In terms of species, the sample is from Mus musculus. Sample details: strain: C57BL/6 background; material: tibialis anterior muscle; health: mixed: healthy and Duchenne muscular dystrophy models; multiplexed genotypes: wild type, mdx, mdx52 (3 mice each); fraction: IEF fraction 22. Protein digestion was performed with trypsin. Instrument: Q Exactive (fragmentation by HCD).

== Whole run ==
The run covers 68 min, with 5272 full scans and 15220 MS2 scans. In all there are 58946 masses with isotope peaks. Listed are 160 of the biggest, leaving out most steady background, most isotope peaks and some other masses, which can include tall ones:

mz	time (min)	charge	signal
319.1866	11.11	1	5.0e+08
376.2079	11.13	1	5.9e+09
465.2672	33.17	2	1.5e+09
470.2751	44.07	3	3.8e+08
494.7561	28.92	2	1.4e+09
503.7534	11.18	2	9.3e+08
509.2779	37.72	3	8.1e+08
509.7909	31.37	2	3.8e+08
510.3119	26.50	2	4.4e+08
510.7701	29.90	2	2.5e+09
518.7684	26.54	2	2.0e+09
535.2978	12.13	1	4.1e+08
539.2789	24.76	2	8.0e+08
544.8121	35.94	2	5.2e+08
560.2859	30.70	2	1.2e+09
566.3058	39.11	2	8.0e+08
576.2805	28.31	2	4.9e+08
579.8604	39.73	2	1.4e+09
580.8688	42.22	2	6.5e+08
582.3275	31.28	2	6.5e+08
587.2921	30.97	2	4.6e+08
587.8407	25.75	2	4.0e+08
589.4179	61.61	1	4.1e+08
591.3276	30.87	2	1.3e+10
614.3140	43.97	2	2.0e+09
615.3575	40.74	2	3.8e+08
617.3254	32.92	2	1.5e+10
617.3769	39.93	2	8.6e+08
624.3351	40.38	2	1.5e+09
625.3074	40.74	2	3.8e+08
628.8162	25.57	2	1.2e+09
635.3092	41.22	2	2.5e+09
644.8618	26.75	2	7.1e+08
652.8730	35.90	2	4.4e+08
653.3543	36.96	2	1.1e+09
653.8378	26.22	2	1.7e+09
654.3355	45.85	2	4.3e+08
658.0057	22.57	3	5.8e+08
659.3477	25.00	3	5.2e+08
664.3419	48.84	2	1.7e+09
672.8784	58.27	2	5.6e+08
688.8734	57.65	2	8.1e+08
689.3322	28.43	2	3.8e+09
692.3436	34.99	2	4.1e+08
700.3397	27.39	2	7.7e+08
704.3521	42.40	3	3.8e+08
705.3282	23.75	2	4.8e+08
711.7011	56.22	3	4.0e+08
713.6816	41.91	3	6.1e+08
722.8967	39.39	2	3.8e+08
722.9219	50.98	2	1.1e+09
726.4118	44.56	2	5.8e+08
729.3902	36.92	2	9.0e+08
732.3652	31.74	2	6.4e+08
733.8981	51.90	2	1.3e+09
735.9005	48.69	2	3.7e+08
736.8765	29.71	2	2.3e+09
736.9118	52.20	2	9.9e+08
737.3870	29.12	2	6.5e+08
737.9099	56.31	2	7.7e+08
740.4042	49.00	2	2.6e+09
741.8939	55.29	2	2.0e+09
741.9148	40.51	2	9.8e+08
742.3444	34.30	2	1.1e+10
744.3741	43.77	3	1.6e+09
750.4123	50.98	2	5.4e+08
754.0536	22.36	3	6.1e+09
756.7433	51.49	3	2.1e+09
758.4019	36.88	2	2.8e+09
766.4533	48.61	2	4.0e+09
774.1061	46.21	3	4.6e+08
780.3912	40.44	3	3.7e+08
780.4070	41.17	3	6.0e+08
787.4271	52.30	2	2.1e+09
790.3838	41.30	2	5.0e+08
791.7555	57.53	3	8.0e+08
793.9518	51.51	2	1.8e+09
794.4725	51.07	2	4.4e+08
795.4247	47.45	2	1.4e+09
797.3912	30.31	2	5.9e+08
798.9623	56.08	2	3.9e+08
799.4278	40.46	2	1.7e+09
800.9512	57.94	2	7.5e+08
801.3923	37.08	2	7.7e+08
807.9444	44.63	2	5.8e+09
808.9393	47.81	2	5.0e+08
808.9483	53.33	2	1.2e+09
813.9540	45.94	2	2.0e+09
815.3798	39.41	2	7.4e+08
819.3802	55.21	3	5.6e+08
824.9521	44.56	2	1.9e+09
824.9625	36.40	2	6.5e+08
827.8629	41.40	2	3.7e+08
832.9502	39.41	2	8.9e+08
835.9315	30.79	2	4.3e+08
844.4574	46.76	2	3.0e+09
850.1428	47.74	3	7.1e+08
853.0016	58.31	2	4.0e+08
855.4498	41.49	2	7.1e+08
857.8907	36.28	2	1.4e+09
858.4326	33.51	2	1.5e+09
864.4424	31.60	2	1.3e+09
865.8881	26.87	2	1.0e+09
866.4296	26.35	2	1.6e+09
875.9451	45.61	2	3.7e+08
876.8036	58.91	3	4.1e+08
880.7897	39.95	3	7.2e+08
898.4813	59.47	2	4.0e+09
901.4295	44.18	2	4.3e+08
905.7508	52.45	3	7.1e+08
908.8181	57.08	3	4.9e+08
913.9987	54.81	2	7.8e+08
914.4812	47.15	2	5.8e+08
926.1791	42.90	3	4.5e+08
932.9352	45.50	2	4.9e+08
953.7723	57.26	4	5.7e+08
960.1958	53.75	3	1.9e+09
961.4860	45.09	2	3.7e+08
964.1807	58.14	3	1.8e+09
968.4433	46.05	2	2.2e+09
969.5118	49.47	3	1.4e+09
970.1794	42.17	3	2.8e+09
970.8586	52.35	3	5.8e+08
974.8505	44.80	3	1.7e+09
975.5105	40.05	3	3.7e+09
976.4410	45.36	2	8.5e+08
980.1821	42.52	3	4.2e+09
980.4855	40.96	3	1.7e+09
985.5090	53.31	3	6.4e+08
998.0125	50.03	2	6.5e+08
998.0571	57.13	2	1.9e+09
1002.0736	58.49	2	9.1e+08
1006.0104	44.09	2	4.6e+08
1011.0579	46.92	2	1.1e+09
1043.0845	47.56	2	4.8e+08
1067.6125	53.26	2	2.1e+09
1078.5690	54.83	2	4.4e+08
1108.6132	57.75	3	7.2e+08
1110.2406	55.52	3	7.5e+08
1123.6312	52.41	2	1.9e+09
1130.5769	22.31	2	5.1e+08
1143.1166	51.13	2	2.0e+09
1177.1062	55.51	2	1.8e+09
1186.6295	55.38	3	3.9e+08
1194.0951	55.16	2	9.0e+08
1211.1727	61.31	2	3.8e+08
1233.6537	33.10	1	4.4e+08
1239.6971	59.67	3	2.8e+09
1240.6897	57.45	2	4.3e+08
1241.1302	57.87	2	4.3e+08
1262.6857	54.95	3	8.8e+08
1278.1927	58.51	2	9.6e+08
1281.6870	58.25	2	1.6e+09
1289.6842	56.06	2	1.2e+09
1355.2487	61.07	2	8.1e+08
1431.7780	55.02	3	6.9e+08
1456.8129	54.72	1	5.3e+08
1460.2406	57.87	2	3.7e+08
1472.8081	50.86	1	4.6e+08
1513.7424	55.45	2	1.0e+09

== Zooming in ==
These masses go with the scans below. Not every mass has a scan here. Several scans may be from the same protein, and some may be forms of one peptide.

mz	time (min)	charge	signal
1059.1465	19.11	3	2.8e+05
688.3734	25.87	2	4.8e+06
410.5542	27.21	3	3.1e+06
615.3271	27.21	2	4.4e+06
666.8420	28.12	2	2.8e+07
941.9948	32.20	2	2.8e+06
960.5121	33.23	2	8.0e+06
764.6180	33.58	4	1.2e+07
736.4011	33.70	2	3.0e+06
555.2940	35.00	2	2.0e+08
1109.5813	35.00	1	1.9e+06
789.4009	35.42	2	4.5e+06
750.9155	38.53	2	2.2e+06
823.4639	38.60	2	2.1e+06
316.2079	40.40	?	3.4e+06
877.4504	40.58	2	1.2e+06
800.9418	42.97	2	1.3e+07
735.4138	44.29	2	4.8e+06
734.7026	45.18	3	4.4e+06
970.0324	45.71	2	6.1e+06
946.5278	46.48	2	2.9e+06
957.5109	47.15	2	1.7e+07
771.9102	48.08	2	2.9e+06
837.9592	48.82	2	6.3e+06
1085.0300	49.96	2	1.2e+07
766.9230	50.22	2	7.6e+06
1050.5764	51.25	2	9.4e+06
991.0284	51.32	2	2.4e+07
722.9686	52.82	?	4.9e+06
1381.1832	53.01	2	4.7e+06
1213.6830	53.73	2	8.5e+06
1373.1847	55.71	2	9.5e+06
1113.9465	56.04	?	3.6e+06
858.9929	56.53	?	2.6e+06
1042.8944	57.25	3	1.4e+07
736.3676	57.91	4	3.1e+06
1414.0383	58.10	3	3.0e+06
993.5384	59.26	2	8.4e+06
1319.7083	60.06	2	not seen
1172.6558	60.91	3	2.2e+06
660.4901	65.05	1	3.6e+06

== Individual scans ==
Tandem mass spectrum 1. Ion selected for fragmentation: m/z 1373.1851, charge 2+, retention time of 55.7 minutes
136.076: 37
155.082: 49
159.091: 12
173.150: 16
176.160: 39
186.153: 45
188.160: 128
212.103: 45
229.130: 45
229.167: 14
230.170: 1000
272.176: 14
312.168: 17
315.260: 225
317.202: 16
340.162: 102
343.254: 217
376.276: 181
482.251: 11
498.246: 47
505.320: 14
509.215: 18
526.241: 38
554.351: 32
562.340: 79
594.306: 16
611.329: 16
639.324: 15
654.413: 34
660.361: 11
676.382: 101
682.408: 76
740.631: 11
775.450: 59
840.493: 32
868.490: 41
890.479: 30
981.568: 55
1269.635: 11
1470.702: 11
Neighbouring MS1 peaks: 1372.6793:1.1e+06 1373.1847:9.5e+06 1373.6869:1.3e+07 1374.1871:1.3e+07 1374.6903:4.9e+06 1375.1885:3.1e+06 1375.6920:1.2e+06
Ranking:
  (tmt)-LPGGQWIYMSDNYTDVNGEK(tmt) 99%
From: Dysferlin (Dysf, Q9ESD7)
Fragment ions:
imm(Y)	136.076
imm(W)	159.091
internal PGG	212.103
whole tag	230.170
a1	315.260
internal PGGQ	340.162
b1	343.254
y1	376.276
y2	505.320
internal PGGQW	526.241
b4	554.351
y3	562.340
internal PGGQWI	639.324
a5	654.413
y4	676.382
b5	682.408
y5	775.450
a6	840.493
b6	868.490
y6	890.479
b7	981.568
y11	1470.702

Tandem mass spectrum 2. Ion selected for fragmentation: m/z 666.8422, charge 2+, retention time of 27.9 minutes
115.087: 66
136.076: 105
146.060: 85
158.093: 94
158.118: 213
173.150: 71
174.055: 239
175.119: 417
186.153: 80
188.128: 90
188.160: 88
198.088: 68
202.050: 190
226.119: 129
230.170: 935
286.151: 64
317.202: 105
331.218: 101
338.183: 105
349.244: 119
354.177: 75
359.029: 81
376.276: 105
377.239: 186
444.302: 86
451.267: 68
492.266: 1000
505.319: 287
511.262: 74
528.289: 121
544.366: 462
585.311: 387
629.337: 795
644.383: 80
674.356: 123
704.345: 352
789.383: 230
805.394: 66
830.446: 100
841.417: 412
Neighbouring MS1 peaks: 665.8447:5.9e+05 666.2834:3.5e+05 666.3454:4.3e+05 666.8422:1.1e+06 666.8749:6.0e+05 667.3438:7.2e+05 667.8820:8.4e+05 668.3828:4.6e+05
Ranking:
  (tmt)-FDPDTPQQR 98%
From: Cytochrome P450, family 4, subfamily f, polypeptide 39 (Cyp4f39, Q8BGU0)
Fragment ions:
y1-NH3	158.093
y1	175.119
internal PQ	226.119
whole tag	230.170
y2-NH3	286.151
a1	349.244
internal PQQ	354.177
b1	377.239
b2	492.266
y4-NH3	511.262
y4	528.289
y5	629.337
b4	704.345
b5	805.394
y7	841.417

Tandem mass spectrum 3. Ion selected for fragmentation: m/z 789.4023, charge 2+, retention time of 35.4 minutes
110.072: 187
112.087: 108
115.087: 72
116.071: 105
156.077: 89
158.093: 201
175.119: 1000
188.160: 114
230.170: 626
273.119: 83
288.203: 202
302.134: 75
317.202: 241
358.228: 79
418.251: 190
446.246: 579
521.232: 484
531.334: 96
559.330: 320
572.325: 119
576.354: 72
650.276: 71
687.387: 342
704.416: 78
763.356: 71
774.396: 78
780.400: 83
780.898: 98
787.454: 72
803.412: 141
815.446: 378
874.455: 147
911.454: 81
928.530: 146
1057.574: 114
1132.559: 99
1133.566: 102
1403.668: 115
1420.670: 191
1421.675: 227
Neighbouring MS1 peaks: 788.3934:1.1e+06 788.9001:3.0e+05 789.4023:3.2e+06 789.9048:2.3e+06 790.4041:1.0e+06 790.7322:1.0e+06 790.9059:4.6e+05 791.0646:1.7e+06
Ranking:
  (tmt)-SELQQLEGSSDR 99%
From: DNA repair protein RAD50 (Rad50, P70388)
Fragment ions:
imm(R-NH3)	112.087
y1-NH3	158.093
y1	175.119
whole tag	230.170
y2-NH3	273.119
b1	317.202
a2	418.251
b2	446.246
y5	521.232
a3	531.334
b3	559.330
y6	650.276
b4	687.387
y7	763.356
prec-H2O²⁺	780.400
prec-H2O²⁺ iso1	780.898
a5	787.454
b5	815.446
b6	928.530
b7	1057.574
y10	1132.559
y10 iso1	1133.566

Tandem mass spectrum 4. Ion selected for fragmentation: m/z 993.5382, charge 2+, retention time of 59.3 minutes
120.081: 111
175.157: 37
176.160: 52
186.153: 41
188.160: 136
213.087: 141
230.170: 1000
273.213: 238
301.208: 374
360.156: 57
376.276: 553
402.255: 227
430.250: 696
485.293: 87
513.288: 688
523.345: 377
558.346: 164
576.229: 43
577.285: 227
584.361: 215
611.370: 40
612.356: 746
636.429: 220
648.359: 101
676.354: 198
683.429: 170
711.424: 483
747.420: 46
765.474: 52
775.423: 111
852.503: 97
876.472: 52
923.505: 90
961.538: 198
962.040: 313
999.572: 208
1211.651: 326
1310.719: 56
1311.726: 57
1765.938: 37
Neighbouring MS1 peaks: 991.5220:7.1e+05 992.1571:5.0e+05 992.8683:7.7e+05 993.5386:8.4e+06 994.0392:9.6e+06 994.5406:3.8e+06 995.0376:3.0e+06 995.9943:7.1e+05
Ranking:
  (tmt)-AEM(ox)VVPDFSELFK(tmt) 99%
From: Endoplasmic reticulum transmembrane helix translocase (Atp13a1, Q9EPE9)
Fragment ions:
imm(F)	120.081
internal PD	213.087
whole tag	230.170
a1	273.213
b1	301.208
internal PDF	360.156
y1	376.276
a2	402.255
b2	430.250
b3-CH4SO	513.288
y2	523.345
internal PDFSE	576.229
b3	577.285
b4-CH4SO	612.356
y3	636.429
a4	648.359
b4	676.354
b5-CH4SO	711.424
y4	765.474
b5	775.423
y5	852.503
b7-CH4SO	923.505
prec-CH4SO²⁺	961.538
prec-CH4SO²⁺ iso1	962.040
y6	999.572
y8	1211.651
y9	1310.719
y9 iso1	1311.726

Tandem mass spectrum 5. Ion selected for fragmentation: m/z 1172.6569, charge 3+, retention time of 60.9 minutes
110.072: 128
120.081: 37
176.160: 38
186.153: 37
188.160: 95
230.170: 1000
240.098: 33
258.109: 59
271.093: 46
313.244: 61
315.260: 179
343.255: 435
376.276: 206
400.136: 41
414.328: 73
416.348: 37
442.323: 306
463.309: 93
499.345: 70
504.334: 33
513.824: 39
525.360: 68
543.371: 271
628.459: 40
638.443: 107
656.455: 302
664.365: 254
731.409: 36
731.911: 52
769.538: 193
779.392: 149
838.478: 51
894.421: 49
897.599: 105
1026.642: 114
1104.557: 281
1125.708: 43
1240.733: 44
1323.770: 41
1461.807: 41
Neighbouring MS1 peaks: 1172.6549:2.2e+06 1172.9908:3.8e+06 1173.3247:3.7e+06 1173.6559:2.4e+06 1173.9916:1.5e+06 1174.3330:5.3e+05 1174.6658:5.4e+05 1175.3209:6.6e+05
Ranking:
  (tmt)-LVTLLQEVDTIEQETIK(tmt)PLDDC(cam)QK(tmt) 99%
From: Cytokine receptor-like factor 3 (Crlf3, Q9Z2L7)
Fragment ions:
whole tag	230.170
internal QE-H2O	240.098
internal QE	258.109
a1	315.260
b1	343.255
y1	376.276
a2	414.328
b2	442.323
y2	504.334
b3-H2O	525.360
b3	543.371
a4	628.459
b4-H2O	638.443
b4	656.455
y3	664.365
y8²⁺	731.409
y8²⁺ iso1	731.911
b5	769.538
y4	779.392
y10²⁺	838.478
y5	894.421
b6	897.599
b7	1026.642
y7	1104.557
b8	1125.708
b9	1240.733
b10-H2O	1323.770
y8	1461.807

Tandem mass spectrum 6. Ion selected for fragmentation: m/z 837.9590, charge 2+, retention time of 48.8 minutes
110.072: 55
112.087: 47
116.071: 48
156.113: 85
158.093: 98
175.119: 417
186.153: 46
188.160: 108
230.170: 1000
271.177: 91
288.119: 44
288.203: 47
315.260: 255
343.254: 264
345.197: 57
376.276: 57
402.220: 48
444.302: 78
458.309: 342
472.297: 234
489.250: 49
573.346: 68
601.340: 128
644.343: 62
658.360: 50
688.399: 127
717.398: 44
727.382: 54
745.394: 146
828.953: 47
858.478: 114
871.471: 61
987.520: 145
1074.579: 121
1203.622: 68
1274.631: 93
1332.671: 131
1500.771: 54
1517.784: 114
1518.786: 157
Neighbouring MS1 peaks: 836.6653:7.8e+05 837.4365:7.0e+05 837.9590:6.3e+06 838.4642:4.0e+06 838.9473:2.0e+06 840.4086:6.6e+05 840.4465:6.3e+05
Ranking:
  (tmt)-IEEGSLETEGLLR 99%
From: Rho GTPase-activating protein 18 (Arhgap18, Q8K0Q5)
Fragment ions:
imm(R-NH3)	112.087
y1-NH3	158.093
y1	175.119
whole tag	230.170
y2-NH3	271.177
internal TEG	288.119
y2	288.203
a1	315.260
b1	343.254
a2	444.302
y4	458.309
b2	472.297
a3	573.346
b3	601.340
b4	658.360
y6	688.399
a5	717.398
b5-H2O	727.382
b5	745.394
prec-H2O²⁺	828.953
b6	858.478
b7	987.520
y10	1074.579
y11	1203.622
b10	1274.631
y12	1332.671

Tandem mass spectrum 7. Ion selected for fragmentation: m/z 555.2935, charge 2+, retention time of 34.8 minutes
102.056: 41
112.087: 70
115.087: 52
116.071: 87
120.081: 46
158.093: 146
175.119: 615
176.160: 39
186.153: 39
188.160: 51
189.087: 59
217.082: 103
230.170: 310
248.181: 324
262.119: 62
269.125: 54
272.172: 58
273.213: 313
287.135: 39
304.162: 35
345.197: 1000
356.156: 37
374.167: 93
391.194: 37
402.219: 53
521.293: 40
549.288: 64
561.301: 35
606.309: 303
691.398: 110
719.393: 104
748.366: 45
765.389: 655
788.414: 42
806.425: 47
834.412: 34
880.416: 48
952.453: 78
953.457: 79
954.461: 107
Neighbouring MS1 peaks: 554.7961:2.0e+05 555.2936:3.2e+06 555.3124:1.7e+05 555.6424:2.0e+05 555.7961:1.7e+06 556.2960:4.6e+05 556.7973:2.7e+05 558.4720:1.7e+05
Ranking:
  (tmt)-N(deam)GFGISER 99%
From: Junctophilin-1 (Jph1, Q9ET80)
Fragment ions:
imm(E)	102.056
imm(R-NH3)	112.087
imm(F)	120.081
y1-NH3	158.093
y1	175.119
internal SE-CO	189.087
internal SE	217.082
whole tag	230.170
internal GFG	262.119
y2-NH3	287.135
y2	304.162
b1	345.197
y3-NH3	374.167
y3	391.194
b2	402.219
a3	521.293
b3	549.288
y5	561.301
b4	606.309
a5	691.398
b5	719.393
y7-NH3	748.366
y7	765.389
b6-H2O	788.414
b6	806.425

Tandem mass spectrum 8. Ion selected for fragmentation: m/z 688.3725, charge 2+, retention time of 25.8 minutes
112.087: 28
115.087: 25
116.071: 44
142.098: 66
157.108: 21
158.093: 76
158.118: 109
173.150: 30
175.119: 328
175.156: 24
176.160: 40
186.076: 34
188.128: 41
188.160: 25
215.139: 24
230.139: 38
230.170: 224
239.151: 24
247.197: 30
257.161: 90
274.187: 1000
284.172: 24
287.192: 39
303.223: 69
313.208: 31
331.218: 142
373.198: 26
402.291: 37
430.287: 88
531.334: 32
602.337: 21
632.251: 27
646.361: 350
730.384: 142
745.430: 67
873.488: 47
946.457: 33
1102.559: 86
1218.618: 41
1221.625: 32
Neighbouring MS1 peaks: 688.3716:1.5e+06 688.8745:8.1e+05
Ranking:
  (tmt)-TVTDVQGGDVR 99%
From: Xin actin-binding repeat-containing protein 2 (Xirp2, Q4U4S6)
Fragment ions:
imm(R-NH3)	112.087
y1-H2O	157.108
y1-NH3	158.093
y1	175.119
whole tag	230.170
y2-NH3	257.161
y2	274.187
a1	303.223
b1	331.218
a2	402.291
b2	430.287
b3	531.334
b4	646.361
y7	730.384
b5	745.430
b6	873.488
y9	946.457
b9	1102.559

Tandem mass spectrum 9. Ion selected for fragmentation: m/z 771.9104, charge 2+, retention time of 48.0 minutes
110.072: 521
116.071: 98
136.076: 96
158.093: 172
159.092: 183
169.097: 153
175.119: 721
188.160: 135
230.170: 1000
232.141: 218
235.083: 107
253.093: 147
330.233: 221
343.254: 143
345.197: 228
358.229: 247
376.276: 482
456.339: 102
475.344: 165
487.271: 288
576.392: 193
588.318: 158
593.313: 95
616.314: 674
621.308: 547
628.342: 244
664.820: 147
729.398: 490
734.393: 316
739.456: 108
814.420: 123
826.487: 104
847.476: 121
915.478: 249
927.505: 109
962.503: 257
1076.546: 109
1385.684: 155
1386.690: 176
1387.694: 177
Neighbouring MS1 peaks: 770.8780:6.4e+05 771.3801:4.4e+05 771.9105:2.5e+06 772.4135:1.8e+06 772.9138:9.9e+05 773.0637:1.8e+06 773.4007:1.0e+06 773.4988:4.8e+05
Ranking:
  (tmt)-QEEIWPALGDR 99%
From: Huntingtin (Htt, P42859)
Fragment ions:
y1-NH3	158.093
imm(W)	159.092
y1	175.119
whole tag	230.170
a1	330.233
b1	358.229
b2	487.271
a3	588.318
b3	616.314
y6	628.342
b4	729.398
y7	814.420
b5	915.478
y8	927.505

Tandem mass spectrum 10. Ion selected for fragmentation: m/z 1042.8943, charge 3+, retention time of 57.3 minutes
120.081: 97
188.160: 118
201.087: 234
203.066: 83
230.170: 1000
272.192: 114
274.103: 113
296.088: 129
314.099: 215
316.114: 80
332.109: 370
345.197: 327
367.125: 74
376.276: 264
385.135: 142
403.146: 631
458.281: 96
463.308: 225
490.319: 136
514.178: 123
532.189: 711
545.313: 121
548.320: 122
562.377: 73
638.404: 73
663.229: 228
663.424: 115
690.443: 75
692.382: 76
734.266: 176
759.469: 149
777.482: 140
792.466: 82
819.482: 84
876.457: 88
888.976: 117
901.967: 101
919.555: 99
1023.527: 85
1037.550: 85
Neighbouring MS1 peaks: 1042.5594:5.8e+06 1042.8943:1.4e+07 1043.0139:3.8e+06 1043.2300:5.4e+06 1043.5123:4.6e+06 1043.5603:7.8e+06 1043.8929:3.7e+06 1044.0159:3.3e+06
Ranking:
  (tmt)-DLSFC(cam)QAELEADLEK(tmt)VETVNK(tmt) picked at isotope +1 98%
From: Sorbin and SH3 domain containing 1 (Sorbs1, A0A5F8MPJ2)
Fragment ions:
imm(F)	120.081
whole tag	230.170
internal EAD	316.114
b1	345.197
y1	376.276
b2	458.281
y2	490.319
b3	545.313
y7²⁺	638.404
b4	692.382
y9²⁺	759.469
y5	819.482

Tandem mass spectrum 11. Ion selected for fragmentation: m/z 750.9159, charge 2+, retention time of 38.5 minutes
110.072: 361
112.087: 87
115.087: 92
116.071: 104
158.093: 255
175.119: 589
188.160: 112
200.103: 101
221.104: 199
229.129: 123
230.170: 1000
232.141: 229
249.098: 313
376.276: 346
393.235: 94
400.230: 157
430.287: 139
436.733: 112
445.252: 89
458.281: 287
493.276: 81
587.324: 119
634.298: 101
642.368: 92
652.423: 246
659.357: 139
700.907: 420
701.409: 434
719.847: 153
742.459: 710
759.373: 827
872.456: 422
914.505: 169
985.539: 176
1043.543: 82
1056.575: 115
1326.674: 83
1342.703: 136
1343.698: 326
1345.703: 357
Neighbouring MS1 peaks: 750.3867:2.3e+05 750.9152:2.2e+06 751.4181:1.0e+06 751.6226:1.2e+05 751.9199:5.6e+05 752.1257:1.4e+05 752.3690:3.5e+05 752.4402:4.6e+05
Ranking:
  (tmt)-K(succ)EGDLLAAQAR 90%
From: Prelamin-A/C (Lmna, P48678)
Fragment ions:
imm(R-NH3)	112.087
y1-NH3	158.093
y1	175.119
internal AQ	200.103
y2-NH3	229.129
whole tag	230.170
a1	430.287
b5²⁺	436.733
y4	445.252
b1	458.281
b6²⁺	493.276
b2	587.324
y7	742.459
b4	759.373
b5	872.456
y9	914.505
b6	985.539
y10	1043.543
b7	1056.575

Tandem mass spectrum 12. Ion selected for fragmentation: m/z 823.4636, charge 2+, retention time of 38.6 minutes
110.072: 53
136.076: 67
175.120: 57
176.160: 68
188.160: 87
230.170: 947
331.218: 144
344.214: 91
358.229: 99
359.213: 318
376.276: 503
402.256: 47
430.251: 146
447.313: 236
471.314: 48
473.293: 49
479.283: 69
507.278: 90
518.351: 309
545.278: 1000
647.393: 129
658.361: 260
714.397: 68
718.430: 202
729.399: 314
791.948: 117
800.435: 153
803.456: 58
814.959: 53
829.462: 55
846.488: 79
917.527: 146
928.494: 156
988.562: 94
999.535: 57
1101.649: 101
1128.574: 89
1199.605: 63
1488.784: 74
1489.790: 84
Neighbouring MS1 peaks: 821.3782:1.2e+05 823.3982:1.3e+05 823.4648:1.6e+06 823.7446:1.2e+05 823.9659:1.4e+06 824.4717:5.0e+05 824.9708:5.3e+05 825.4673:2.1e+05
Ranking:
  (tmt)-EADLAAQAEAAK(tmt) 99%
From: Large ribosomal subunit protein uL11m (Mrpl11, Q9CQF0)
Fragment ions:
whole tag	230.170
a1	331.218
b1	359.213
y1	376.276
a2	402.256
b2	430.251
y2	447.313
y3	518.351
b3	545.278
y4	647.393
b4	658.361
y5	718.430
b5	729.399
b6	800.435
y6-NH3	829.462
y6	846.488
y7	917.527
b7	928.494
y8	988.562
b8	999.535
y9	1101.649
b9	1128.574
b10	1199.605

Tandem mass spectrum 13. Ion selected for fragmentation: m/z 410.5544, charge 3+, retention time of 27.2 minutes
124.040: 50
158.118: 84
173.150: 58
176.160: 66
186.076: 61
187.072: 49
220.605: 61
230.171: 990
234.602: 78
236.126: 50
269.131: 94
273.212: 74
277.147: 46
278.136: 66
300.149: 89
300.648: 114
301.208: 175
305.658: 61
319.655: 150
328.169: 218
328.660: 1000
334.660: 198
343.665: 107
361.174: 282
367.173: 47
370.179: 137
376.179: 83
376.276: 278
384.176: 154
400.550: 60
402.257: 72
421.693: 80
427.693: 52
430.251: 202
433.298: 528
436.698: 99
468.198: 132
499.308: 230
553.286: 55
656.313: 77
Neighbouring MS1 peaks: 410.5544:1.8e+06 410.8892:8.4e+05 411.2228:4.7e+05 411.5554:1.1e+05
Ranking:
  (tmt)-AELSEGK(tmt) with a calcium ion in place of two protons (+37.947 Da); the site is not settled 90%
From: Tropomyosin alpha-1 chain (Tpm1, P58771)
Fragment ions:
whole tag	230.171
a1	273.212
b1	301.208
y1	376.276
y2	433.298
b2	468.198
a3	553.286

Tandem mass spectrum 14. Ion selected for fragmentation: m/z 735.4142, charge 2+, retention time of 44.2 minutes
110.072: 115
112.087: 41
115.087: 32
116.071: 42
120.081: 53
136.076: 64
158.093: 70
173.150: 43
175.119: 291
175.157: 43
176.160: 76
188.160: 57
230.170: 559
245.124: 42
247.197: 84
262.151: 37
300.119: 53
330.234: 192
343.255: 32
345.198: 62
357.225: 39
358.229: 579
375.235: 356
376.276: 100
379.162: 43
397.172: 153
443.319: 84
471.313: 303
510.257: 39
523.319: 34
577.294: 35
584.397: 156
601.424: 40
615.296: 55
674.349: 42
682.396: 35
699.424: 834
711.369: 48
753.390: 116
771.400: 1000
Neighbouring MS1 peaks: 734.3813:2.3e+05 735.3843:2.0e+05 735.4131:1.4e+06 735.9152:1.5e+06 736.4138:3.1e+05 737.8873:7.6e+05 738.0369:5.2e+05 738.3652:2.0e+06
Ranking:
  (tmt)-QLLDPPSDLSR 99%
From: Up-regulator of cell proliferation (Urgcp, Q5NCI0)
Fragment ions:
imm(R-NH3)	112.087
y1-NH3	158.093
y1	175.119
whole tag	230.170
y2-NH3	245.124
y2	262.151
internal PSD	300.119
a1	330.234
y3-H2O	357.225
b1	358.229
y3	375.235
internal DPPS	397.172
a2	443.319
b2	471.313
internal PPSDL	510.257
y5	577.294
b3	584.397
y6	674.349
b4-NH3	682.396
b4	699.424
y7-H2O	753.390
y7	771.400

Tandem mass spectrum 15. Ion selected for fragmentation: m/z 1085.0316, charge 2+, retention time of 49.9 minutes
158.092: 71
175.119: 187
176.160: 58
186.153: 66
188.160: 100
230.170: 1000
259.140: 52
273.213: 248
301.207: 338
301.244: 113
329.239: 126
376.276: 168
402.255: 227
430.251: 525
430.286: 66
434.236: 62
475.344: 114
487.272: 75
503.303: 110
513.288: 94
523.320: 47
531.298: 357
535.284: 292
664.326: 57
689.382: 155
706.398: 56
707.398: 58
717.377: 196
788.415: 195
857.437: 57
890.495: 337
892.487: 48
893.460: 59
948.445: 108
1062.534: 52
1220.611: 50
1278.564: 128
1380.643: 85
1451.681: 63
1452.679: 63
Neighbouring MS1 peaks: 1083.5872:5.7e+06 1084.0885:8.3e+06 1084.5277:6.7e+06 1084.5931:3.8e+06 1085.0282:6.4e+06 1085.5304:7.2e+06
Ranking:
  (tmt)-AETWAC(cam)ASGDLLETGTTR picked at isotope +1 99%
From: Transforming, acidic coiled-coil containing protein 2 (Tacc2, E9Q8T1)
Fragment ions:
y1-NH3	158.092
y1	175.119
whole tag	230.170
y2-NH3	259.140
a1	273.213
b1	301.207
a2	402.255
b2	430.251
y4	434.236
a3	503.303
b3-H2O	513.288
b3	531.298
y5	535.284
y6	664.326
a4	689.382
b4	717.377
b5	788.415
y8	890.495
b6	948.445
y10	1062.534
y12	1220.611
b10	1278.564
y13	1380.643
y14	1451.681
y14 iso1	1452.679

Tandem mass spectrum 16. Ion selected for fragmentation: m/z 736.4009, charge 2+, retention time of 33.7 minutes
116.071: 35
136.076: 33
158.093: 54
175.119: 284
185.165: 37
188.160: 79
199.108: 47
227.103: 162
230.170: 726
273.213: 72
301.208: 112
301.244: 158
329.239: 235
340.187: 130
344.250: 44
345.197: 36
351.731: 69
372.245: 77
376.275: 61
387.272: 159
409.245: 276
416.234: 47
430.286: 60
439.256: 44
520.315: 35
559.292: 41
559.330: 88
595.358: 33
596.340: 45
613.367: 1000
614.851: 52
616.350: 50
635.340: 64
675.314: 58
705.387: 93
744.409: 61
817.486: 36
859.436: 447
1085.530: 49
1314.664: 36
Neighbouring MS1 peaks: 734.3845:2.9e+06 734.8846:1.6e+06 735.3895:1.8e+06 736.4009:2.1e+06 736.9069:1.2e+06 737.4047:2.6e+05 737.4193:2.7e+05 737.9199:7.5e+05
Ranking:
  (tmt)-VTEGQDPELVR 99%
From: Apolipoprotein B receptor (Apobr, Q8VBT6)
Fragment ions:
y1-NH3	158.093
y1	175.119
internal PE-CO	199.108
internal PE	227.103
whole tag	230.170
a1	301.244
b1	329.239
internal PEL	340.187
y3	387.272
b2	430.286
internal PELV	439.256
b3	559.330
y5-H2O	595.358
y5-NH3	596.340
y5	613.367
b4	616.350
b5	744.409
b6	859.436
b8	1085.530

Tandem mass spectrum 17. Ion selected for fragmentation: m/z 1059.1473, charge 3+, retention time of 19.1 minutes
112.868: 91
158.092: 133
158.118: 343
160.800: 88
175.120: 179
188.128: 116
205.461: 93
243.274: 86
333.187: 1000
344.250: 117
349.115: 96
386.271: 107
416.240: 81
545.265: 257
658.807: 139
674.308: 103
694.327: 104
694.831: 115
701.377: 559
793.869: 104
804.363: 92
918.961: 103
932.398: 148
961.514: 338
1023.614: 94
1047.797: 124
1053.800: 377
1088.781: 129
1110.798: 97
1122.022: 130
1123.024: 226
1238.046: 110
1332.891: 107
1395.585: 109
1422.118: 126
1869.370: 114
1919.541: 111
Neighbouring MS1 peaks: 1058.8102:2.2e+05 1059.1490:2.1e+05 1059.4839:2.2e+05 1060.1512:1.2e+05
Ranking:
  (tmt)-RAEDEC(cam)PSAAAASGAPGSRGDEEEPDSAR picked at isotope +1 90%
From: PRKC apoptosis WT1 regulator protein (Pawr, Q925B0)
Fragment ions:
y1-NH3	158.092
y1	175.120
y3	333.187
b1	386.271
y5	545.265
b10²⁺	658.807
y6	674.308
b11²⁺	694.327
b11²⁺ iso1	694.831
b4	701.377
y8	932.398
b21²⁺	1122.022

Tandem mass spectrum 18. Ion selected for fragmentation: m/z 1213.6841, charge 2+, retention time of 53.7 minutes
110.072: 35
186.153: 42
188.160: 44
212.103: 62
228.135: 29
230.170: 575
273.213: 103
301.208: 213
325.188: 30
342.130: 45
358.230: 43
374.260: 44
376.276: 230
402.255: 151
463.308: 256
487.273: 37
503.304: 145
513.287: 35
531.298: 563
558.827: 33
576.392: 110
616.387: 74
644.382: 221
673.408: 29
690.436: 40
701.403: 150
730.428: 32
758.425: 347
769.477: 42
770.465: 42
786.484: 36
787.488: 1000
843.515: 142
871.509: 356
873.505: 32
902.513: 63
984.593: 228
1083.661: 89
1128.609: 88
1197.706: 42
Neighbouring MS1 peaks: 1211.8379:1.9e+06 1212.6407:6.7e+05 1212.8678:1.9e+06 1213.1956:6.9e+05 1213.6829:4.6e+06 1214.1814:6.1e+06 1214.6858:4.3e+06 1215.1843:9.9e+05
Ranking:
  (tmt)-ATEIGGILVNTPEDPNLSK(tmt) 99%
From: Bifunctional epoxide hydrolase 2 (Ephx2, P34914)
Fragment ions:
internal PN	212.103
internal NL	228.135
whole tag	230.170
a1	273.213
b1	301.208
internal PNL	325.188
internal PED	342.130
a2	374.260
y1	376.276
b2	402.255
y2	463.308
a3	503.304
b3-H2O	513.287
b3	531.298
y3	576.392
a4	616.387
b4	644.382
y4-NH3	673.408
y4	690.436
b5	701.403
a6	730.428
b6	758.425
y5-H2O	769.477
y5-NH3	770.465
y5	787.488
a7	843.515
b7	871.509
y6	902.513
b8	984.593
b9	1083.661
y8	1128.609
b10	1197.706

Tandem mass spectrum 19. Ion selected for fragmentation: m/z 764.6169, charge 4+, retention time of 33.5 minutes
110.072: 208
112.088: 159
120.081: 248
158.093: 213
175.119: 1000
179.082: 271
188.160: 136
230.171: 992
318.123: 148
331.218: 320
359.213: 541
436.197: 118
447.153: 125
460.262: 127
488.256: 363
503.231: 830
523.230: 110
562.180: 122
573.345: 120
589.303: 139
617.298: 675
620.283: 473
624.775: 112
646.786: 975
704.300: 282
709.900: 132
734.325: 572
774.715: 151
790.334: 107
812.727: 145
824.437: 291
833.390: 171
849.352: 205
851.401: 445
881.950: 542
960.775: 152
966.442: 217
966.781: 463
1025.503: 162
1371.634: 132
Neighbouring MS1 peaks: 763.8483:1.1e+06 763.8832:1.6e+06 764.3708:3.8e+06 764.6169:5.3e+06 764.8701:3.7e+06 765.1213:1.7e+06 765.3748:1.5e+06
Ranking:
  (tmt)-EEEFSPLK(tmt)NDDTADRDNPSTC(cam)R picked at isotope +1 99%
From: UDP-N-acetylhexosamine pyrophosphorylase-like protein 1 (Uap1l1, Q3TW96)
Fragment ions:
imm(R-NH3)	112.088
imm(F)	120.081
y1-NH3	158.093
y1	175.119
whole tag	230.171
y2-NH3	318.123
a1	331.218
b1	359.213
y3	436.197
a2	460.262
b2	488.256
y8²⁺	503.231
y4	523.230
a3	589.303
b3	617.298
y5	620.283
y11²⁺	646.786
y12²⁺	704.300
b8²⁺	709.900
y6	734.325
b10²⁺	824.437
b5-H2O	833.390
y7	849.352
b5	851.401
b11²⁺	881.950
b21³⁺	960.775
b14²⁺	1025.503

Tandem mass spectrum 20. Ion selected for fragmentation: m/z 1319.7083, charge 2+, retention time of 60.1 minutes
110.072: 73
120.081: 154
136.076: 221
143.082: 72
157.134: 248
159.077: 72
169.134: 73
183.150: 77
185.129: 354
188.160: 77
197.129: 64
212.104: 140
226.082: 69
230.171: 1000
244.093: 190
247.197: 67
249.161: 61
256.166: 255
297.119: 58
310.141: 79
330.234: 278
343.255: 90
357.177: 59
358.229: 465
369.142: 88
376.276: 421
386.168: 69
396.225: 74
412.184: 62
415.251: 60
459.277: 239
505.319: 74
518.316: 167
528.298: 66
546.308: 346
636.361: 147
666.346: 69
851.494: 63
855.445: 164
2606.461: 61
Ranking:
  (tmt)-QTSPPDYLTEAELITLMEK(tmt) picked at isotope +1 90%
From: DNA topoisomerase 3-beta-1 (Top3b, Q9Z321)
Fragment ions:
imm(Y)	136.076
whole tag	230.171
internal PPD	310.141
a1	330.234
b1	358.229
y1	376.276
b2	459.277
y2	505.319
a3	518.316
b3-H2O	528.298
b3	546.308
y3	636.361
b6	855.445

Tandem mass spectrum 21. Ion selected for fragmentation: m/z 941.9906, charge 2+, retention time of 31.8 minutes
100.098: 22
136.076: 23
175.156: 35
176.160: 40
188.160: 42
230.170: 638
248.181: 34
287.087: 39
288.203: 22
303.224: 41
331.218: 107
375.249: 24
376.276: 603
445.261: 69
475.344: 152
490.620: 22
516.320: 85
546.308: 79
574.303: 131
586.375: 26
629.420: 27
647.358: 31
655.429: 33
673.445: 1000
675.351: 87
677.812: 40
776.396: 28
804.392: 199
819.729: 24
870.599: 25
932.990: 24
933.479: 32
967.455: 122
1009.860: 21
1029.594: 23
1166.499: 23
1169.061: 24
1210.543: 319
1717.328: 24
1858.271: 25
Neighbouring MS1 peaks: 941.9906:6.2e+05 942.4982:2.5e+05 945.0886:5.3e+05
Ranking:
  (tmt)-TNETEYQDPTVK(tmt) 99%
From: Calcium uptake protein 2, mitochondrial (Micu2, Q8CD10)
Fragment ions:
imm(Y)	136.076
whole tag	230.170
a1	303.224
b1	331.218
y1	376.276
b2	445.261
y2	475.344
a3	546.308
b3	574.303
a4	647.358
y4-H2O	655.429
y4	673.445
b4	675.351
a5	776.396
b5	804.392
prec-H2O²⁺	932.990
prec-NH3²⁺	933.479
b6	967.455
b8	1210.543

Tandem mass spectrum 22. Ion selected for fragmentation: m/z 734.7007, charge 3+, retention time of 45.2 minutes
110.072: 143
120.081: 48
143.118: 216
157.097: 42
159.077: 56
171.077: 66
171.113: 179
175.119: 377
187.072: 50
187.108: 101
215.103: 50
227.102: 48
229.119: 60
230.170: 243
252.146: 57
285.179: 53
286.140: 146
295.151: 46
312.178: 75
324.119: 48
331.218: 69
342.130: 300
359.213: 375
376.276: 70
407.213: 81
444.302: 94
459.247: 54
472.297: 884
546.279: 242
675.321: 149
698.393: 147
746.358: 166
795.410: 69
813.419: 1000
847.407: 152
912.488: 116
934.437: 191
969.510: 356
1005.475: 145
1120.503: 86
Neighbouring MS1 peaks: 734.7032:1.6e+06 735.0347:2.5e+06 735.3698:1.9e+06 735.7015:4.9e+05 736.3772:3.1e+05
Ranking:
  (tmt)-ELPEDVGLDASTAESFHR 99%
From: Spectrin beta chain, erythrocytic (Sptb, P15508)
Fragment ions:
imm(H)	110.072
imm(F)	120.081
internal GL-CO	143.118
internal VG	157.097
internal AS	159.077
internal GL	171.113
y1	175.119
internal DA	187.072
internal DV-CO	187.108
internal DV	215.103
internal PE	227.102
internal LD	229.119
whole tag	230.170
internal GLD	286.140
y2-NH3	295.151
y2	312.178
internal PED-H2O	324.119
a1	331.218
internal PED	342.130
b1	359.213
a2	444.302
y3	459.247
b2	472.297
y4	546.279
y5	675.321
b4	698.393
y6	746.358
b5-H2O	795.410
b5	813.419
y7	847.407
b6	912.488
y8	934.437
b7	969.510
y9	1005.475
y10	1120.503

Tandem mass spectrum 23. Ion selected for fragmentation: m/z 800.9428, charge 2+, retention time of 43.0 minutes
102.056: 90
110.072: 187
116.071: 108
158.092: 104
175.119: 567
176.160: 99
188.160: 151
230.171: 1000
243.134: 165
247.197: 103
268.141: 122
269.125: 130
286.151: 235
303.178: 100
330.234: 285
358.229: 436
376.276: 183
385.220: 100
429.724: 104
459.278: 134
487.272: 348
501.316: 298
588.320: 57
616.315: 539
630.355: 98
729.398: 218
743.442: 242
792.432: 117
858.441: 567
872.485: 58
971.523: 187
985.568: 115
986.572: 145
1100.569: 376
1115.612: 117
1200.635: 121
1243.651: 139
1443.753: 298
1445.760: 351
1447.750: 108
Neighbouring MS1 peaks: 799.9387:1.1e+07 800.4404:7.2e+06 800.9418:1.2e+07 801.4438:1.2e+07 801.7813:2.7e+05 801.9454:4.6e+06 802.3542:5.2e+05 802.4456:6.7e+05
Ranking:
  (tmt)-QEEIEIEVVQR 99%
From: Flotillin-2 (Flot2, Q60634)
Fragment ions:
imm(E)	102.056
y1-NH3	158.092
y1	175.119
whole tag	230.171
internal EI	243.134
y2-NH3	286.151
y2	303.178
a1	330.234
b1	358.229
y3-NH3	385.220
a2	459.278
b2	487.272
y4	501.316
a3	588.320
b3	616.315
y5	630.355
b4	729.398
y6	743.442
prec-NH3²⁺	792.432
b5	858.441
y7	872.485
b6	971.523
y8	985.568
b7	1100.569
y10	1243.651

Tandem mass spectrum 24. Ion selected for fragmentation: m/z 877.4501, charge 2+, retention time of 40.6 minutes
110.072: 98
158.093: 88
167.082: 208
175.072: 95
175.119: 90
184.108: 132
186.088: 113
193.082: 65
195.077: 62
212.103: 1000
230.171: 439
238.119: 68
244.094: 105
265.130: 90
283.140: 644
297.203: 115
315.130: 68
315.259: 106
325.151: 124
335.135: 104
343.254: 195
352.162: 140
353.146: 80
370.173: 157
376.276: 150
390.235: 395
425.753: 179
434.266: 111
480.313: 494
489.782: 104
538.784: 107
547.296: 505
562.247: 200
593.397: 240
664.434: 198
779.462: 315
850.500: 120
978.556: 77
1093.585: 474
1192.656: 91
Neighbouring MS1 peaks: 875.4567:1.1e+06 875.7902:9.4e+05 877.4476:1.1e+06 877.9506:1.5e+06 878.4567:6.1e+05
Ranking:
  (tmt)-LHLADAQDVPNASSS 99%
From: Coiled-coil domain containing 28A (Ccdc28a, Q3UFK1)
Fragment ions:
imm(H)	110.072
internal NA-CO	158.093
y2-H2O	175.072
internal PN-CO	184.108
internal NA	186.088
y2	193.082
internal PN	212.103
whole tag	230.171
internal QD	244.094
internal PNA	283.140
internal DAQ	315.130
a1	315.259
b1	343.254
internal PNAS	370.173
b2	480.313
b7²⁺	489.782
b8-NH3²⁺	538.784
b8²⁺	547.296
y6	562.247
b3	593.397
b4	664.434
b5	779.462
b6	850.500
b7	978.556
b8	1093.585
b9	1192.656

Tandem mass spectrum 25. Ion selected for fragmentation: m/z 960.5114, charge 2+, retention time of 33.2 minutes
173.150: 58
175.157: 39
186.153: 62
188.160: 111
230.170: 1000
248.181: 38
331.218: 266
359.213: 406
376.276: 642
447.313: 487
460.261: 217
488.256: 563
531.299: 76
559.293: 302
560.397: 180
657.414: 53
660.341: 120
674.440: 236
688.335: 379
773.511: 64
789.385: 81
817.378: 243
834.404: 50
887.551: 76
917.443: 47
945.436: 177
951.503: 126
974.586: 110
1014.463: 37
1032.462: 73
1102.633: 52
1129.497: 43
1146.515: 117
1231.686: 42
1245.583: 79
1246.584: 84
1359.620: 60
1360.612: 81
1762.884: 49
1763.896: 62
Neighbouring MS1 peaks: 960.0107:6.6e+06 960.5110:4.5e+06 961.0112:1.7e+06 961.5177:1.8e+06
Ranking:
  (tmt)-EESDVC(cam)TVPGGLAK(tmt) 85%
  (tmt)-EESDVC(cam)TPVGGLAK(tmt) 15%
The peaks leave doubt about the order of one residue pair.
From: Xin actin-binding repeat-containing protein 2 (Xirp2, Q4U4S6)
Fragment ions (top candidate):
whole tag	230.170
a1	331.218
b1	359.213
y1	376.276
y2	447.313
a2	460.261
b2	488.256
y3	560.397
y5-NH3	657.414
y5	674.440
b5	789.385
prec-H2O²⁺	951.503
b9	1246.584

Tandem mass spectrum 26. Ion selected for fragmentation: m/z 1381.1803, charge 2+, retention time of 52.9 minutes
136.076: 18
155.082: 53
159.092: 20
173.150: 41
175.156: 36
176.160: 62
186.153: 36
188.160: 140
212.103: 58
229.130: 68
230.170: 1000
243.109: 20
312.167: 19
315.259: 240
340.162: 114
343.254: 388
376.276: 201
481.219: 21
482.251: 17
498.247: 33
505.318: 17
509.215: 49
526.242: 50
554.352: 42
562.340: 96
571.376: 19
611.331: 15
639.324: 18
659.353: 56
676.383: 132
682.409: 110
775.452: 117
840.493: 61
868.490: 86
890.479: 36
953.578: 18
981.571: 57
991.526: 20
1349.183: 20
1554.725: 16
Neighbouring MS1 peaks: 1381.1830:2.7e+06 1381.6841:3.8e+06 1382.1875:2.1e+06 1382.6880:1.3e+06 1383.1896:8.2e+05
Relative to scan 1, the neutral mass is about 15.99 Da heavier. Recurring here: that scan's b6, b7, y1, y2, y3, y4, y5 and y6.
Ranking:
  (tmt)-LPGGQWIYM(ox)SDNYTDVNGEK(tmt) 99%
From: Dysferlin (Dysf, Q9ESD7)
Fragment ions:
imm(Y)	136.076
internal PG	155.082
imm(W)	159.092
internal PGG	212.103
whole tag	230.170
internal GGQ	243.109
a1	315.259
internal PGGQ	340.162
b1	343.254
y1	376.276
y2	505.318
internal PGGQW	526.242
b4	554.352
y3	562.340
internal PGGQWI	639.324
y4-NH3	659.353
y4	676.383
b5	682.409
y5	775.452
a6	840.493
b6	868.490
y6	890.479
a7	953.578
b7	981.571
y7	991.526
prec-CH4SO²⁺	1349.183

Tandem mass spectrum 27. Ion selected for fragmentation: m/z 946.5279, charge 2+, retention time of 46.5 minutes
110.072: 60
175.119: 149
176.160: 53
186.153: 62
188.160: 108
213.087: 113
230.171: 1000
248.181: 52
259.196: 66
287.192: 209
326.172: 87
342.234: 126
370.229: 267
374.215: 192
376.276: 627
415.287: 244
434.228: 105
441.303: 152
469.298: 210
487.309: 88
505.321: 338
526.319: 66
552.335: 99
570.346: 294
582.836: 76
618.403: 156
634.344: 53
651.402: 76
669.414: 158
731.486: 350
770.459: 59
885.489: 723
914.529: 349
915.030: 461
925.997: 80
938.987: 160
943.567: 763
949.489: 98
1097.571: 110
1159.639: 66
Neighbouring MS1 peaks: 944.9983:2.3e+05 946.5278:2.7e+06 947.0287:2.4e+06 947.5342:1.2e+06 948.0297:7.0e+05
Ranking:
  (tmt)-GM(ox)VTVTDPDLIEK(tmt) 99%
From: Ubiquitin-like modifier-activating enzyme 6 (Uba6, Q8C7R4)
Fragment ions:
whole tag	230.171
a1	259.196
b1	287.192
internal PDL	326.172
b2-CH4SO	370.229
y1	376.276
b2	434.228
b3-CH4SO	469.298
y2-H2O	487.309
y2	505.321
b4-CH4SO	570.346
y3	618.403
b4	634.344
b5-CH4SO	669.414
y4	731.486
b6-CH4SO	770.459
b7-CH4SO	885.489
prec-CH4SO²⁺	914.529
prec-CH4SO²⁺ iso1	915.030
y6	943.567
b7	949.489
b9-CH4SO	1097.571
y8	1159.639

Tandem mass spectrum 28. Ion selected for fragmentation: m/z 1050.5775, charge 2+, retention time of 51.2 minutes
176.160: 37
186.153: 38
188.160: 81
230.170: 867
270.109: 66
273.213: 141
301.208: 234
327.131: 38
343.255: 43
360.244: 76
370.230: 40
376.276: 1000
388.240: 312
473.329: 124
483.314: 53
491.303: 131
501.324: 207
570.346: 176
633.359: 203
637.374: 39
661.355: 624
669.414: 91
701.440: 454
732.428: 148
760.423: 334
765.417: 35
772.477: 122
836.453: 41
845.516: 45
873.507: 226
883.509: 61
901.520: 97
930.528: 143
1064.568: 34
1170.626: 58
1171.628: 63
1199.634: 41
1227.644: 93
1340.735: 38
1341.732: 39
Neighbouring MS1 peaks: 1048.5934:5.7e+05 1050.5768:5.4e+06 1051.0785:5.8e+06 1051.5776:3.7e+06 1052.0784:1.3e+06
Ranking:
  (tmt)-ASLC(cam)VLGPGDEAPLDK(tmt) 99%
From: Dysferlin (Dysf, Q9ESD7)
Fragment ions:
whole tag	230.170
internal PGD	270.109
a1	273.213
b1	301.208
internal GPGD	327.131
a2	360.244
b2-H2O	370.230
y1	376.276
b2	388.240
a3	473.329
b3-H2O	483.314
y2	491.303
b3	501.324
a4	633.359
b4	661.355
y4	701.440
a5	732.428
b5	760.423
y5	772.477
a6	845.516
b6	873.507
y6-H2O	883.509
y6	901.520
b7	930.528
y9	1170.626
a10	1171.628
b10	1199.634
y10	1227.644
y11	1340.735
y11 iso1	1341.732

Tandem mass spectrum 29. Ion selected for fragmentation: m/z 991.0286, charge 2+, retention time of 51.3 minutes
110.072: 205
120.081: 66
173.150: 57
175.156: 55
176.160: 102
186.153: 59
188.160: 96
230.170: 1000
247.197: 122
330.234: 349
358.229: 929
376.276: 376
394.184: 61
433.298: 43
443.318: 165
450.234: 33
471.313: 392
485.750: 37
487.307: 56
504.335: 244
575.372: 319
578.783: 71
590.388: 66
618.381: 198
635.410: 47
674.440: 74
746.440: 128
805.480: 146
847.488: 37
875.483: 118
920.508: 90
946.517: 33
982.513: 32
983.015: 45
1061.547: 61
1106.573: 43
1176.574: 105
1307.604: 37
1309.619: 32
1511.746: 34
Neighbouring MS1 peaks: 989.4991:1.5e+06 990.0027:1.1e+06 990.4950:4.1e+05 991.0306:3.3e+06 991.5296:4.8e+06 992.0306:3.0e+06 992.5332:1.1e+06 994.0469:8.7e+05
Ranking:
  (tmt)-QIFQEADDMVAQK(tmt) 99%
From: Spectrin beta chain, erythrocytic (Sptb, P15508)
Fragment ions:
imm(F)	120.081
whole tag	230.170
a1	330.234
b1	358.229
y1	376.276
a2	443.318
b2	471.313
y2-NH3	487.307
y2	504.335
y3	575.372
a3	590.388
b3	618.381
y4	674.440
b4	746.440
y5	805.480
a5	847.488
b5	875.483
y6	920.508
b6	946.517
prec-NH3²⁺	982.513
prec-NH3²⁺ iso1	983.015
b7	1061.547
y8	1106.573
b8	1176.574
b9	1307.604

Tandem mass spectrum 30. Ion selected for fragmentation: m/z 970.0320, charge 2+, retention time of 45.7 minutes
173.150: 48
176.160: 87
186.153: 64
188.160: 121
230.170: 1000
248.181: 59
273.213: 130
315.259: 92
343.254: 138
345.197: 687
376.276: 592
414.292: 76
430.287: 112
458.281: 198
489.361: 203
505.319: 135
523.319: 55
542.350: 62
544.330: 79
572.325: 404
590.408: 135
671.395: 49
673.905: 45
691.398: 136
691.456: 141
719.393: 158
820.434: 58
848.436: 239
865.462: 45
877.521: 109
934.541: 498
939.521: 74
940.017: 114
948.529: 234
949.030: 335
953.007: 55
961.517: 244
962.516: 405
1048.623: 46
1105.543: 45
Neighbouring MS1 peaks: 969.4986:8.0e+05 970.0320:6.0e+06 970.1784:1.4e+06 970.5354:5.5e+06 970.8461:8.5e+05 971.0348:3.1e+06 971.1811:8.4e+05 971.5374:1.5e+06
Ranking:
  (tmt)-DLNFERGGETTLK(tmt) picked at isotope +1 90%
From: Protein NDRG2 (Ndrg2, Q9QYG0)
Fragment ions:
whole tag	230.170
b1	345.197
y1	376.276
a2	430.287
b2	458.281
y2	489.361
a3	544.330
b3	572.325
y3	590.408
a4	691.398
y4	691.456
b4	719.393
b5	848.436
y6	877.521
y7	934.541

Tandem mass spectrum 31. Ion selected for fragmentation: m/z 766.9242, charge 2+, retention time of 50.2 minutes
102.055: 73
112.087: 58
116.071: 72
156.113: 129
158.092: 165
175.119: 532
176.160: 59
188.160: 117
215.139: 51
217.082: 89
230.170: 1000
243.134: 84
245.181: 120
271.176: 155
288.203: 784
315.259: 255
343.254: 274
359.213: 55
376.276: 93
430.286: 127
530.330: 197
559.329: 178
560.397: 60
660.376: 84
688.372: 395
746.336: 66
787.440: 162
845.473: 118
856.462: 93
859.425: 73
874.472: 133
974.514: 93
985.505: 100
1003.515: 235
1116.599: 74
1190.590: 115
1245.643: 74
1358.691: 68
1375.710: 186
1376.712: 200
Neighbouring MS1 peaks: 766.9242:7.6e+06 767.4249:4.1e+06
Ranking:
  (tmt)-LSEEVSELELR 99%
From: Caspase-8 (Casp8, O89110)
Fragment ions:
imm(E)	102.055
imm(R-NH3)	112.087
y1-NH3	158.092
y1	175.119
internal EL-CO	215.139
internal SE	217.082
whole tag	230.170
internal EL	243.134
y2-NH3	271.176
y2	288.203
a1	315.259
b1	343.254
b2	430.286
y4	530.330
b3	559.329
a4	660.376
b4	688.372
b5	787.440
y7	845.473
b6-H2O	856.462
b6	874.472
y8	974.514
b7-H2O	985.505
b7	1003.515
b8	1116.599
y10	1190.590
b9	1245.643

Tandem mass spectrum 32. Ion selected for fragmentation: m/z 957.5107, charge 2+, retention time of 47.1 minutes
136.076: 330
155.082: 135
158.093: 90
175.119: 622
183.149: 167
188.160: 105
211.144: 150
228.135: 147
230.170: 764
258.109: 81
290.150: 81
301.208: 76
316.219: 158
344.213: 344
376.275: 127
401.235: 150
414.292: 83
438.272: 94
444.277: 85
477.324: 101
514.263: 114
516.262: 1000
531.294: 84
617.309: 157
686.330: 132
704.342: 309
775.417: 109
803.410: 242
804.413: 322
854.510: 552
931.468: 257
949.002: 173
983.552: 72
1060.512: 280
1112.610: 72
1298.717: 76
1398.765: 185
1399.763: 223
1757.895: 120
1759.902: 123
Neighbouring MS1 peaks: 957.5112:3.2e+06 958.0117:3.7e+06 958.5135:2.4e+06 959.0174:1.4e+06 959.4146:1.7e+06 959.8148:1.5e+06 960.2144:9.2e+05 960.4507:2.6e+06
Ranking:
  (tmt)-NGDTSVQEPLLNLER 99%
From: Small ribosomal subunit protein mS34 (Mrps34, Q9JIK9)
Fragment ions:
y1-NH3	158.093
y1	175.119
internal PL-CO	183.149
internal PL	211.144
internal VQ	228.135
whole tag	230.170
internal QE	258.109
a1	316.219
b1	344.213
b2	401.235
internal PLLN	438.272
y4-NH3	514.263
b3	516.262
y4	531.294
b4	617.309
b5-H2O	686.330
b5	704.342
a6	775.417
b6	803.410
y7	854.510
b7	931.468
prec-NH3²⁺	949.002
y8	983.552
b8	1060.512
y12	1398.765
y12 iso1	1399.763

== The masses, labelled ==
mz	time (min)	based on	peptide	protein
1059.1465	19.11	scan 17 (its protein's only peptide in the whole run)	(tmt)-RAEDEC(cam)PSAAAASGAPGSRGDEEEPDSAR picked at isotope +1	Pawr (rests on one peptide)
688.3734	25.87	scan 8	(tmt)-TVTDVQGGDVR	Xirp2
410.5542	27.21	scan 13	(tmt)-AELSEGK(tmt), carrying a calcium ion in place of two protons (+37.947 Da) at an undetermined site	Tpm1
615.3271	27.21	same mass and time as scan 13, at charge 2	(tmt)-AELSEGK(tmt) + a calcium ion in place of two protons (+37.947 Da) (site open)	Tpm1
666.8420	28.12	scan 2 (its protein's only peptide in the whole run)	(tmt)-FDPDTPQQR	Cyp4f39 (rests on one peptide)
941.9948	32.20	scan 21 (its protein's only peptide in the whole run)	(tmt)-TNETEYQDPTVK(tmt)	Micu2 (rests on one peptide)
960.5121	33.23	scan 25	(tmt)-EESDVC(cam)TVPGGLAK(tmt)	Xirp2
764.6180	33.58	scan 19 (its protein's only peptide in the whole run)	(tmt)-EEEFSPLK(tmt)NDDTADRDNPSTC(cam)R picked at isotope +1	Uap1l1 (rests on one peptide)
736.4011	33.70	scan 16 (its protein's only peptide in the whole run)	(tmt)-VTEGQDPELVR	Apobr (rests on one peptide)
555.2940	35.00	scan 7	(tmt)-N(deam)GFGISER	Jph1
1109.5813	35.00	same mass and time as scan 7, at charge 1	(tmt)-N(deam)GFGISER	Jph1
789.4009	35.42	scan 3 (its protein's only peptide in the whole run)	(tmt)-SELQQLEGSSDR	Rad50 (rests on one peptide)
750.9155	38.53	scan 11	(tmt)-K(succ)EGDLLAAQAR	Lmna
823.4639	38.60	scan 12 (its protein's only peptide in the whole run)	(tmt)-EADLAAQAEAAK(tmt)	Mrpl11 (rests on one peptide)
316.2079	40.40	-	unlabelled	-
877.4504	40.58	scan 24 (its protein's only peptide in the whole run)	(tmt)-LHLADAQDVPNASSS	Ccdc28a (rests on one peptide)
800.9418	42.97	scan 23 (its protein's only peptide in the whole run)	(tmt)-QEEIEIEVVQR	Flot2 (rests on one peptide)
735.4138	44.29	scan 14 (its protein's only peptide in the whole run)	(tmt)-QLLDPPSDLSR	Urgcp (rests on one peptide)
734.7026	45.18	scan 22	(tmt)-ELPEDVGLDASTAESFHR	Sptb
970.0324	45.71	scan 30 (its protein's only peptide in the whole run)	(tmt)-DLNFERGGETTLK(tmt) picked at isotope +1	Ndrg2 (rests on one peptide)
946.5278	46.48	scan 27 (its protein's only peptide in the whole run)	(tmt)-GM(ox)VTVTDPDLIEK(tmt)	Uba6 (rests on one peptide)
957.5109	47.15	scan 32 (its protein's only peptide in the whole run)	(tmt)-NGDTSVQEPLLNLER	Mrps34 (rests on one peptide)
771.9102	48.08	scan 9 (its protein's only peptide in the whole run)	(tmt)-QEEIWPALGDR	Htt (rests on one peptide)
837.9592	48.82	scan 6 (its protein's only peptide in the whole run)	(tmt)-IEEGSLETEGLLR	Arhgap18 (rests on one peptide)
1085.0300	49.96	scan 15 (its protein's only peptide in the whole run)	(tmt)-AETWAC(cam)ASGDLLETGTTR picked at isotope +1	Tacc2 (rests on one peptide)
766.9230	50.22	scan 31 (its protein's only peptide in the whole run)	(tmt)-LSEEVSELELR	Casp8 (rests on one peptide)
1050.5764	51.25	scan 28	(tmt)-ASLC(cam)VLGPGDEAPLDK(tmt)	Dysf
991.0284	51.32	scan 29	(tmt)-QIFQEADDMVAQK(tmt)	Sptb
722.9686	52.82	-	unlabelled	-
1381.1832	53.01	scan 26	(tmt)-LPGGQWIYM(ox)SDNYTDVNGEK(tmt)	Dysf
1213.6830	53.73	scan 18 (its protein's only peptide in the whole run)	(tmt)-ATEIGGILVNTPEDPNLSK(tmt)	Ephx2 (rests on one peptide)
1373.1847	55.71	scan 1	(tmt)-LPGGQWIYMSDNYTDVNGEK(tmt)	Dysf
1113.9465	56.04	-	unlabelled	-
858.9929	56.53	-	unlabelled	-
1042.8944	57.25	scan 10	(tmt)-DLSFC(cam)QAELEADLEK(tmt)VETVNK(tmt) picked at isotope +1	Sorbs1
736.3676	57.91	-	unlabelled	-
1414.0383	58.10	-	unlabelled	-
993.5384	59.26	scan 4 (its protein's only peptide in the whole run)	(tmt)-AEM(ox)VVPDFSELFK(tmt)	Atp13a1 (rests on one peptide)
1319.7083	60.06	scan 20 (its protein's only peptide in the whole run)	(tmt)-QTSPPDYLTEAELITLMEK(tmt) picked at isotope +1	Top3b (rests on one peptide)
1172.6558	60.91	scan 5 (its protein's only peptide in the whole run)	(tmt)-LVTLLQEVDTIEQETIK(tmt)PLDDC(cam)QK(tmt)	Crlf3 (rests on one peptide)
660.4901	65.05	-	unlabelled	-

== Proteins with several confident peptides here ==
- Scans 1, 26 and 28: 2 peptides of Dysferlin (Dysf, Q9ESD7). These scans cover residues 341-356 and 970-989 of its 2090 residues.
- Scans 8 and 25: 2 peptides of Xin actin-binding repeat-containing protein 2 (Xirp2, Q4U4S6). These scans cover residues 22-35 and 1035-1045 of its 3784 residues.
- Scans 22 and 29: 2 peptides of Spectrin beta chain, erythrocytic (Sptb, P15508). These scans cover residues 687-699 and 1810-1827 of its 2128 residues.